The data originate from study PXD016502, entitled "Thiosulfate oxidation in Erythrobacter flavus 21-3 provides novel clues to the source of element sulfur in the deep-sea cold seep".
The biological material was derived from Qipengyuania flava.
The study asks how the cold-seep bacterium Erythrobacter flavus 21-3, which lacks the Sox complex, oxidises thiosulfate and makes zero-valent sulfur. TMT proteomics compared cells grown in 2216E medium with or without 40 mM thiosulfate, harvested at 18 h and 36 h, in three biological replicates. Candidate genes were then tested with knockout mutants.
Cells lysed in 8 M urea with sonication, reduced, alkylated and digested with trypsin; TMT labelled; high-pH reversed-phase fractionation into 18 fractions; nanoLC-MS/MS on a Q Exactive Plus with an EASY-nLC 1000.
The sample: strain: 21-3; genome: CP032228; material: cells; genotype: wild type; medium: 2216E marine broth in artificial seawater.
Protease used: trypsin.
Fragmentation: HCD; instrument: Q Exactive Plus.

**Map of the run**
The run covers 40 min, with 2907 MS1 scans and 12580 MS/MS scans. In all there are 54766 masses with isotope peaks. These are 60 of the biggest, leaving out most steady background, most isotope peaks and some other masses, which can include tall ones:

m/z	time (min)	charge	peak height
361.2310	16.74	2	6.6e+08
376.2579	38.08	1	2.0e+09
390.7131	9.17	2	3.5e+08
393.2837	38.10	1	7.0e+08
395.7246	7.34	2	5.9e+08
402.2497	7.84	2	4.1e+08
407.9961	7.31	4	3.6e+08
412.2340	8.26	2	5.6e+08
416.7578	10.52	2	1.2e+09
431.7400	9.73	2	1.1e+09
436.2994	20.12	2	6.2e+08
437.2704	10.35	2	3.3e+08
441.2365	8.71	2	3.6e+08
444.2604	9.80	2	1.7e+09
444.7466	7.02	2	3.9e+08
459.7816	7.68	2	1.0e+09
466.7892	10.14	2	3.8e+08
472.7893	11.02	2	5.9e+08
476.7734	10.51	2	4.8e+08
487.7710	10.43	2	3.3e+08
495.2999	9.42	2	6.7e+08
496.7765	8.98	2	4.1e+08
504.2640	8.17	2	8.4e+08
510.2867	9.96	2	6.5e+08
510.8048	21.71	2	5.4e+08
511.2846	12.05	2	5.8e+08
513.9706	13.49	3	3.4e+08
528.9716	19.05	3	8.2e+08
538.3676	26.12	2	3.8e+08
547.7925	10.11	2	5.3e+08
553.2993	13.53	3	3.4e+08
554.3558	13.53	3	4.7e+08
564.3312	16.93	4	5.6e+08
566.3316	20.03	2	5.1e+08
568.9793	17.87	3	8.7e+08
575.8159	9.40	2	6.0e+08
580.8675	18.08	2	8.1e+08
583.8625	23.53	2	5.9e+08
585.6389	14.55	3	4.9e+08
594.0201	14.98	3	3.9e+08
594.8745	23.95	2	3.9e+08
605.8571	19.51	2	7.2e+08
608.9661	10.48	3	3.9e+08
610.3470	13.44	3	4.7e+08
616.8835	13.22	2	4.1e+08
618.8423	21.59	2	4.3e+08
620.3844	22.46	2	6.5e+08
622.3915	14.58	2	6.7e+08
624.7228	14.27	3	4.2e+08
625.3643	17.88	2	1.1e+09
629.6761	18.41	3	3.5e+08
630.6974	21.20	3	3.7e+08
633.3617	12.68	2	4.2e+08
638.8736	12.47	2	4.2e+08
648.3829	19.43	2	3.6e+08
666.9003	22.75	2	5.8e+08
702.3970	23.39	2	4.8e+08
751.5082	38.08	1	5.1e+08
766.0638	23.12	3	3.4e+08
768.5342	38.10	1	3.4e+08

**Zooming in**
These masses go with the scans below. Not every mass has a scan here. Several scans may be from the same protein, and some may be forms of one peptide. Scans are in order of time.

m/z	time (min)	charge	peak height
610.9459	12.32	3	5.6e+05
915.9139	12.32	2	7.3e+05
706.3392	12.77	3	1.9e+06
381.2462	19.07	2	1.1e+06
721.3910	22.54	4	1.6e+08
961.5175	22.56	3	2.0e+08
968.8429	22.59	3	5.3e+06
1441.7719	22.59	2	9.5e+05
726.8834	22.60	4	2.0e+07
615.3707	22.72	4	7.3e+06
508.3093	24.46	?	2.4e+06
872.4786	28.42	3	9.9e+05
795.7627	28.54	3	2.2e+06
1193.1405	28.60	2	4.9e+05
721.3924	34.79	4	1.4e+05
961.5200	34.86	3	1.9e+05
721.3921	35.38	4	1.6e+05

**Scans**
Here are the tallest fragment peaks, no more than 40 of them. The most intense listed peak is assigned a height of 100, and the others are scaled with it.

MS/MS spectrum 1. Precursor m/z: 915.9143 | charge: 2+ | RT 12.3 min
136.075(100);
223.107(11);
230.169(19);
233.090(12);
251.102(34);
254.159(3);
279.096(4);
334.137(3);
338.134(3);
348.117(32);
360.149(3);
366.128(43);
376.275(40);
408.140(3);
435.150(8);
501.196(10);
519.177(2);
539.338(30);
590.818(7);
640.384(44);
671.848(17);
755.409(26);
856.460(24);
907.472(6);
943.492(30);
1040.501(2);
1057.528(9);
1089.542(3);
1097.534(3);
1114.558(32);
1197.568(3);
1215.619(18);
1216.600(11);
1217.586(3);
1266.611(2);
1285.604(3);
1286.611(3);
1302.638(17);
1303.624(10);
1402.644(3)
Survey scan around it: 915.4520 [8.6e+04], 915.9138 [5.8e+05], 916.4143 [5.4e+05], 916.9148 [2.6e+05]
Peak identities: 376.275: y1 +K[+229.1629]; 539.338: y2 +Y; 640.384: y3 +T; 755.409: y4 +D; 856.460: y5 +T; 943.492: y6 +S; 1057.528: y7 +N; 1114.558: y8 +G; 1302.638: y10 +ST; 251.102: b2 +YS; 366.128: b3 +D; 1040.501: y7-NH3; 1097.534: y8-NH3; 1285.604: y10-NH3; 233.090: b2-H2O; 348.117: b3-H2O; 223.107: a2; 338.134: a3; 279.096: int DY; 360.149: int STGN; 136.075: imm. Y; 230.169: whole tag; 1286.611: y10-NH3 isotope
First choice: YSDYSTGNSTDTYK[+229.1629]
How sure: 99%
Alternatives: n/a

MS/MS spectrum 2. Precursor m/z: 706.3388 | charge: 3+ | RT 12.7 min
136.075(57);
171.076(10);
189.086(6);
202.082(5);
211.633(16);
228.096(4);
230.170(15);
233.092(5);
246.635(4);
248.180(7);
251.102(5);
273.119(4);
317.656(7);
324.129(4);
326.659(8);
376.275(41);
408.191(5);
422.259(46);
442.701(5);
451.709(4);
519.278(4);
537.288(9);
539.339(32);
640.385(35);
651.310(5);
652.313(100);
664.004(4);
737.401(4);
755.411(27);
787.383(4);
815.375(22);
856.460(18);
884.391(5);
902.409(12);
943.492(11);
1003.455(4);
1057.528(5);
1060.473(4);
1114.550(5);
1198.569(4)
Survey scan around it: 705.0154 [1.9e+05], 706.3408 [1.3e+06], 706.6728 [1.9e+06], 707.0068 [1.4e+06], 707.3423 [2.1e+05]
Peak identities: nothing assigned
First choice: no confident match

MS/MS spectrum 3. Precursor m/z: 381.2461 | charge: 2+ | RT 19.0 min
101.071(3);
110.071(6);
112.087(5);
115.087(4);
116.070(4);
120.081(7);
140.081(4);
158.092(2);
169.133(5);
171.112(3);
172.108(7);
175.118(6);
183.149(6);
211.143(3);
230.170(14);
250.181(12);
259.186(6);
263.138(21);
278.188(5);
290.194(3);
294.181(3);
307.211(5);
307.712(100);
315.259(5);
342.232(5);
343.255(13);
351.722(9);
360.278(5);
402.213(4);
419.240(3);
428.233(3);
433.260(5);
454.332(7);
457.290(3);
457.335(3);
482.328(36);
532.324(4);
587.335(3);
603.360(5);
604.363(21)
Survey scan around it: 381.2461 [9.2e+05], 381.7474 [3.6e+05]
Peak identities: nothing assigned
First choice: unidentified

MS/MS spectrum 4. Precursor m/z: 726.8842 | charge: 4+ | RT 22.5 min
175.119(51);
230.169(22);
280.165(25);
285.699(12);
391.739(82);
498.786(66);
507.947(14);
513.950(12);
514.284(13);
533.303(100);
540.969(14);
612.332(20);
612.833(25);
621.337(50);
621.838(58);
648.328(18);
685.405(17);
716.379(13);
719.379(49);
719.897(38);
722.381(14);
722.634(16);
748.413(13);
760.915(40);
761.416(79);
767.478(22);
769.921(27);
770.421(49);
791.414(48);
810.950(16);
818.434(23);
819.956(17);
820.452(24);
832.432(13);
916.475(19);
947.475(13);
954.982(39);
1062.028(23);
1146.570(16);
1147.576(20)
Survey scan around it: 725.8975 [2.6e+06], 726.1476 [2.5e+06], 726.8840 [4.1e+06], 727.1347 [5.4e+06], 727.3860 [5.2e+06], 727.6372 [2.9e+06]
Peak identities: nothing assigned
First choice: unassigned

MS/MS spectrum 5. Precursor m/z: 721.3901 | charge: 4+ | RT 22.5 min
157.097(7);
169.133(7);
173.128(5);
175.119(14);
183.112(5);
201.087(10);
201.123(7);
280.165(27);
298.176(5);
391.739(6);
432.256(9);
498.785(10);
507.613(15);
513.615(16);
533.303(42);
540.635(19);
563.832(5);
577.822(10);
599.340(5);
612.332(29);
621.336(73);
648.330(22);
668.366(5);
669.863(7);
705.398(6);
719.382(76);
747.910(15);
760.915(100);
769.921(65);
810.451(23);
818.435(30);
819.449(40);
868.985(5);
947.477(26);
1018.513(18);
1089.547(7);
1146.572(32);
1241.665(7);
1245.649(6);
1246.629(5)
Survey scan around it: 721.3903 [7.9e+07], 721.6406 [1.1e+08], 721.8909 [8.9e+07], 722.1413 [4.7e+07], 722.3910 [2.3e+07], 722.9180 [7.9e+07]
Peak identities: 175.119: y1 +R; 432.256: y4 +GTV; 533.303: y5 +T; 648.330: y6 +D; 818.435: y8 +VA; 947.477: y9 +E; 1018.513: y10 +A; 1089.547: y11 +A; 1146.572: y12 +G; 1245.649: y13 +V; 391.739: b5++; 498.785: b7++ +VD; 577.822: b9++ +SA; 1241.665: b10 +S; 621.336: b10++; 669.863: b11++ +P; 769.921: b13++ +VT; 819.449: b14++ +V; 868.985: b15++ +V; 612.332: b10-H2O++; 760.915: b13-H2O++; 810.451: b14-H2O++; 157.097: int VG; 173.128: int VT-CO; 183.112: int VT-H2O; 201.087: int AE; 201.123: int VT; 280.165: int PVT-H2O; 298.176: int PVT
First choice: [+229.1629]-IARPDVDSASPVTVVGAAEVADTGTVR
How sure: 99%
Alternatives: n/a

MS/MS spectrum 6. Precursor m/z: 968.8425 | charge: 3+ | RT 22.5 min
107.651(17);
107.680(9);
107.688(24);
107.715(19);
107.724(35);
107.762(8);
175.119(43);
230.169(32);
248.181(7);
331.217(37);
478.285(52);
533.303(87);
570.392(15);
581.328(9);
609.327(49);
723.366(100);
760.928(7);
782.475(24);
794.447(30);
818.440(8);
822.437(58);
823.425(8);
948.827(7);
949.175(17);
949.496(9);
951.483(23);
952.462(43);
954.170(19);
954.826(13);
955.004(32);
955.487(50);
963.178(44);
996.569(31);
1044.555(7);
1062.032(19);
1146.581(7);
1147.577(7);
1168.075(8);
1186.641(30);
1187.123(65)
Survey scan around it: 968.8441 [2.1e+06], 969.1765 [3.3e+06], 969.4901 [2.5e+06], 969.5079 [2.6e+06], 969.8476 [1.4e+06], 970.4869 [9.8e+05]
Peak identities: 175.119: y1 +R; 533.303: y5; 818.440: y8 +VAD; 1062.032: y22++; 1168.075: y24++ +PD; 570.392: b3 +[+229.1629]-IAR; 782.475: b5 +PD; 996.569: b7 +VD; 823.425: y17-H2O++; 760.928: b13-H2O++; 963.178: parent-NH3+++; 230.169: whole tag
First choice: [+229.1629]-IARPDVDSASPVTVVGAAEVADTGTVR with a sodium ion in place of a proton (+21.982 Da) (unlocalised)
How sure: 40%
Alternatives: n/a

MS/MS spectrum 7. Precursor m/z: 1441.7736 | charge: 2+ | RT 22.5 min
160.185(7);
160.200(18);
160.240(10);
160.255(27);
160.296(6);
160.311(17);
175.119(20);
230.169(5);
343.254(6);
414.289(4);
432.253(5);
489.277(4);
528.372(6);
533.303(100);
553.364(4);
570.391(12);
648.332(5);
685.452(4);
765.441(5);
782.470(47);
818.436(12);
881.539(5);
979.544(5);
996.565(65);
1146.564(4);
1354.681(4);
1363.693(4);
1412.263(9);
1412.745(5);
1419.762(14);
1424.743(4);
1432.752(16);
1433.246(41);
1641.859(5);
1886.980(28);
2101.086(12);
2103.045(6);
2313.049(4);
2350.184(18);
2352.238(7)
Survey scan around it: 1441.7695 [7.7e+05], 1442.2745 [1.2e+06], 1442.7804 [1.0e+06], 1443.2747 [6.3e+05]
Same neutral mass as scan 5, at another charge and at about the same time. Shared peaks include that scan's y1, y4, y5, y6, y8 and y12.
Peak identities: 175.119: y1 +R; 432.253: y4 +GTV; 533.303: y5 +T; 648.332: y6 +D; 818.436: y8 +VA; 1146.564: y12; 1886.980: y20; 2101.086: y22 +VD; 343.254: b1 +[+229.1629]-I; 414.289: b2 +A; 570.391: b3 +R; 782.470: b5 +PD; 881.539: b6 +V; 996.565: b7 +D; 553.364: b3-NH3; 765.441: b5-NH3; 979.544: b7-NH3; 1433.246: parent-NH3++; 230.169: whole tag
First choice: [+229.1629]-IARPDVDSASPVTVVGAAEVADTGTVR
How sure: 99%
Alternatives: n/a

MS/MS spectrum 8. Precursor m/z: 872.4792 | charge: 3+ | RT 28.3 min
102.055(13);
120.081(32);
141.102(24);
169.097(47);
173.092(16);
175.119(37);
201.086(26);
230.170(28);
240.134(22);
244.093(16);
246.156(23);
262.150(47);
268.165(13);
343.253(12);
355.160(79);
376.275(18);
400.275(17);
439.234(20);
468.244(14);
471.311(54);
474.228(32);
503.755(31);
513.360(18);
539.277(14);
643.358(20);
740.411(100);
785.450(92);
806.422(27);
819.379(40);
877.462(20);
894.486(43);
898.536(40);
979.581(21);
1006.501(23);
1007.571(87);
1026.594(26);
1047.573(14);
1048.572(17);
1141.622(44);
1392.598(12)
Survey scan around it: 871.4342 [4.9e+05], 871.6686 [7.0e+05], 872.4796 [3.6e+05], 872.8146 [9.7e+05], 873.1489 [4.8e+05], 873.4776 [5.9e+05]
Peak identities: 175.119: y1 +R; 785.450: y7; 898.536: y8 +I; 1026.594: y9 +Q; 1141.622: y10 +N[+0.9840]; 343.253: b1 +[+229.1629]-L; 471.311: b2 +Q; 740.411: b5 +PGD; 894.486: b7 +PG; 1007.571: b8 +L; 877.462: b7-NH3; 979.581: a8; 141.102: int PA-CO; 169.097: int PA; 240.134: int PAA; 244.093: int N[+0.9840]Q; 268.165: int PGL; 355.160: int PAAD; 468.244: int PAADL; 102.055: imm. E; 230.170: whole tag
First choice: [+229.1629]-LQPGDPGLPAADLN[+0.9840]QIPASLIER
How sure: 90%
Alternatives: n/a

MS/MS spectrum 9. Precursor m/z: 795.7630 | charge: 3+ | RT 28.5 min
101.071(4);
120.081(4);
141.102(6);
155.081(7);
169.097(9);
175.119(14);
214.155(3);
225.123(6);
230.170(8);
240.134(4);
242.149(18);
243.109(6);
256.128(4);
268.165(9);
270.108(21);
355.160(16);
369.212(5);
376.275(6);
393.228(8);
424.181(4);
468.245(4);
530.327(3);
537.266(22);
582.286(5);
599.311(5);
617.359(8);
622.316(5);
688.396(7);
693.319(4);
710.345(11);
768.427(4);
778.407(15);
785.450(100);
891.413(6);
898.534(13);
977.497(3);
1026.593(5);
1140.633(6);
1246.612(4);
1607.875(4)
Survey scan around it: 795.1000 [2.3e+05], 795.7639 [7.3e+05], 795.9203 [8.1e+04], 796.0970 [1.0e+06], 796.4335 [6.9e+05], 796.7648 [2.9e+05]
Relative to scan 8, the neutral mass is about 230.15 Da lighter. Shared peaks include scan 8's y1, y7, y8 and y9.
Peak identities: 175.119: y1 +R; 530.327: y4 +LIE; 617.359: y5 +S; 688.396: y6 +A; 785.450: y7 +P; 393.228: y7++; 898.534: y8 +I; 1026.593: y9 +Q; 1140.633: y10 +N; 1607.875: y15; 242.149: b2 +LQ; 778.407: b8; 768.427: y7-NH3; 225.123: b2-NH3; 214.155: a2; 141.102: int PA-CO; 155.081: int PG; 169.097: int PA; 240.134: int PAA; 243.109: int NQ; 256.128: int PAS; 268.165: int PGL; 270.108: int PGD; 355.160: int PAAD; 369.212: int IPAS; 424.181: int PGDPG; 468.245: int PAADL; 537.266: int PGDPGL; 582.286: int PAADLN; 101.071: imm. Q
First choice: LQPGDPGLPAADLNQIPASLIER
How sure: 90%
Alternatives: n/a

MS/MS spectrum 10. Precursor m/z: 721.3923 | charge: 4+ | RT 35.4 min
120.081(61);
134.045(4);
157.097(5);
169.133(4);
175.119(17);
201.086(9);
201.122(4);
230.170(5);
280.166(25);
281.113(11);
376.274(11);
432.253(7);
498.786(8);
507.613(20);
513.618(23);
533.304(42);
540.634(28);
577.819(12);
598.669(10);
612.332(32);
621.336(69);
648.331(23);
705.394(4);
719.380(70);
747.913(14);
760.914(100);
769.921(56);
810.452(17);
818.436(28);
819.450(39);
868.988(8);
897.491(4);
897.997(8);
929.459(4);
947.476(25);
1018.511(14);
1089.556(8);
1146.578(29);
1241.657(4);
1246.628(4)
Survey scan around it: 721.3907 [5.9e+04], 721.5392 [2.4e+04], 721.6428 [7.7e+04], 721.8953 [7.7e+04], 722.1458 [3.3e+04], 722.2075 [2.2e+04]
Same neutral mass as scan 7, at another charge, but 13 min later. Shared peaks include that scan's y1, y4, y5, y6, y8 and y12.
Peak identities: 175.119: y1 +R; 432.253: y4 +GTV; 533.304: y5 +T; 648.331: y6 +D; 818.436: y8 +VA; 947.476: y9 +E; 1018.511: y10 +A; 1089.556: y11 +A; 1146.578: y12 +G; 498.786: b7++; 577.819: b9++ +SA; 1241.657: b10 +S; 621.336: b10++; 769.921: b13++ +PVT; 819.450: b14++ +V; 868.988: b15++ +V; 897.491: b16++ +G; 929.459: y9-H2O; 612.332: b10-H2O++; 760.914: b13-H2O++; 810.452: b14-H2O++; 157.097: int VG; 201.086: int AE; 201.122: int VT; 230.170: whole tag; 897.997: b16++ isotope
First choice: [+229.1629]-IARPDVDSASPVTVVGAAEVADTGTVR
How sure: 99%
Alternatives: n/a

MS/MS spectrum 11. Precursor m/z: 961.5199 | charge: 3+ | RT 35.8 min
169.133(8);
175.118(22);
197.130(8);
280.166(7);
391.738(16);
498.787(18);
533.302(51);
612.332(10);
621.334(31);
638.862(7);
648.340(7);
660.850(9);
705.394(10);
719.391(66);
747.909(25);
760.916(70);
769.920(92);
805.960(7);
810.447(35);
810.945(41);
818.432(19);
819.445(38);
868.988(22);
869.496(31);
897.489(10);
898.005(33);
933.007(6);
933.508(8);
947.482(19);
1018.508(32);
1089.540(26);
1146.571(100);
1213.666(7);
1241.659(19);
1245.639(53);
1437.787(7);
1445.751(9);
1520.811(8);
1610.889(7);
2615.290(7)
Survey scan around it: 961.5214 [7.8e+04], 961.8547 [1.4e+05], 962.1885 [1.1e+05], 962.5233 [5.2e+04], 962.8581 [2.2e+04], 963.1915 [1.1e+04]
Same neutral mass as scan 10, at another charge and at about the same time. Recurring here: that scan's y1, y5, y6, y8, y9, y10, y11 and y12.
Peak identities: 175.118: y1 +R; 533.302: y5; 648.340: y6 +D; 818.432: y8 +VA; 947.482: y9 +E; 1018.508: y10 +A; 1089.540: y11 +A; 1146.571: y12 +G; 1245.639: y13 +V; 1445.751: y15 +TV; 391.738: b5++; 498.787: b7++ +VD; 1241.659: b10 +SAS; 621.334: b10++; 1437.787: b12 +PV; 719.391: b12++; 769.920: b13++ +T; 819.445: b14++ +V; 868.988: b15++ +V; 897.489: b16++ +G; 933.007: b17++ +A; 612.332: b10-H2O++; 660.850: b11-H2O++; 1520.811: b13-H2O; 760.916: b13-H2O++; 810.447: b14-H2O++; 810.945: b14-NH3++; 1213.666: a10; 169.133: int PV-CO; 197.130: int PV; 869.496: b15++ isotope; 933.508: b17++ isotope
First choice: [+229.1629]-IARPDVDSASPVTVVGAAEVADTGTVR
How sure: 99%
Alternatives: n/a

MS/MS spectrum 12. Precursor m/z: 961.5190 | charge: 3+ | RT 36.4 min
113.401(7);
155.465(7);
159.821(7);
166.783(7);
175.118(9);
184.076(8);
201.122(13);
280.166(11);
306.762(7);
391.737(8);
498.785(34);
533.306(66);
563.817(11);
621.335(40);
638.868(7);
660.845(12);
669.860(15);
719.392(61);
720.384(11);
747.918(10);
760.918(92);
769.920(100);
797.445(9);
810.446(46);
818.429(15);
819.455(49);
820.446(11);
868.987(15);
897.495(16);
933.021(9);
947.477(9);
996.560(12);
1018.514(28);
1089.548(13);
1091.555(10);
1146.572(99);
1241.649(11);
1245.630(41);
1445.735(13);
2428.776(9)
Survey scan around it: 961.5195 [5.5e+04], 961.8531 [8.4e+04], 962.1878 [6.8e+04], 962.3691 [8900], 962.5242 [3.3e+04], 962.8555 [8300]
Same neutral mass as scan 7, at another charge, but 14 min later. The peaks in common include that scan's b7, y1, y5, y8 and y12.
Peak identities: 175.118: y1 +R; 533.306: y5; 818.429: y8 +VAD; 947.477: y9 +E; 1018.514: y10 +A; 1089.548: y11 +A; 1146.572: y12 +G; 1245.630: y13 +V; 1445.735: y15 +TV; 391.737: b5++; 996.560: b7 +VD; 498.785: b7++; 1241.649: b10 +SAS; 621.335: b10++; 669.860: b11++ +P; 719.392: b12++ +V; 769.920: b13++ +T; 819.455: b14++ +V; 868.987: b15++ +V; 897.495: b16++ +G; 933.021: b17++ +A; 660.845: b11-H2O++; 760.918: b13-H2O++; 810.446: b14-H2O++; 201.122: int VT
First choice: [+229.1629]-IARPDVDSASPVTVVGAAEVADTGTVR
How sure: 99%
Alternatives: n/a

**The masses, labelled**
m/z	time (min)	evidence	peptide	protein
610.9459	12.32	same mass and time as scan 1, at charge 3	YSDYSTGNSTDTYK[+229.1629]	TonB-dependent receptor (A0A5P6NAG9)
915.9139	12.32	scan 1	YSDYSTGNSTDTYK[+229.1629]	TonB-dependent receptor (A0A5P6NAG9)
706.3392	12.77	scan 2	unknown	-
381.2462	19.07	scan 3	unknown	-
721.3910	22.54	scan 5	[+229.1629]-IARPDVDSASPVTVVGAAEVADTGTVR	TonB-dependent receptor (A0A5P6NAG9)
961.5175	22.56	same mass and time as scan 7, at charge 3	[+229.1629]-IARPDVDSASPVTVVGAAEVADTGTVR	TonB-dependent receptor (A0A5P6NAG9)
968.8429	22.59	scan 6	[+229.1629]-IARPDVDSASPVTVVGAAEVADTGTVR, carrying a sodium ion in place of a proton (+21.982 Da) at an undetermined site (only a guess)	TonB-dependent receptor (A0A5P6NAG9), if the peptide is right
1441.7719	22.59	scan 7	[+229.1629]-IARPDVDSASPVTVVGAAEVADTGTVR	TonB-dependent receptor (A0A5P6NAG9)
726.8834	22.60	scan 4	unknown	-
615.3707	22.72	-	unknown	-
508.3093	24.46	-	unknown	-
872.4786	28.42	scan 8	[+229.1629]-LQPGDPGLPAADLN[+0.9840]QIPASLIER	TonB-dependent receptor (A0A5P6NAG9)
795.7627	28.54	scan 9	LQPGDPGLPAADLNQIPASLIER	TonB-dependent receptor (A0A5P6NAG9)
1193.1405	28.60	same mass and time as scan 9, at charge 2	LQPGDPGLPAADLNQIPASLIER	TonB-dependent receptor (A0A5P6NAG9)
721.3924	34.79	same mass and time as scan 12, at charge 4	[+229.1629]-IARPDVDSASPVTVVGAAEVADTGTVR	TonB-dependent receptor (A0A5P6NAG9)
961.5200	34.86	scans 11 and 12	[+229.1629]-IARPDVDSASPVTVVGAAEVADTGTVR	TonB-dependent receptor (A0A5P6NAG9)
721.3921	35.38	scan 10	[+229.1629]-IARPDVDSASPVTVVGAAEVADTGTVR	TonB-dependent receptor (A0A5P6NAG9)

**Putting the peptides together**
- Scans 1, 5, 7, 8, 9, 10, 11 and 12: 3 peptides of TonB-dependent receptor (D0Y83_06860, A0A5P6NAG9, Qipengyuania flava). These scans cover residues 98-124, 172-194 and 689-702 of its 1053 residues. Scan 6 may belong here too.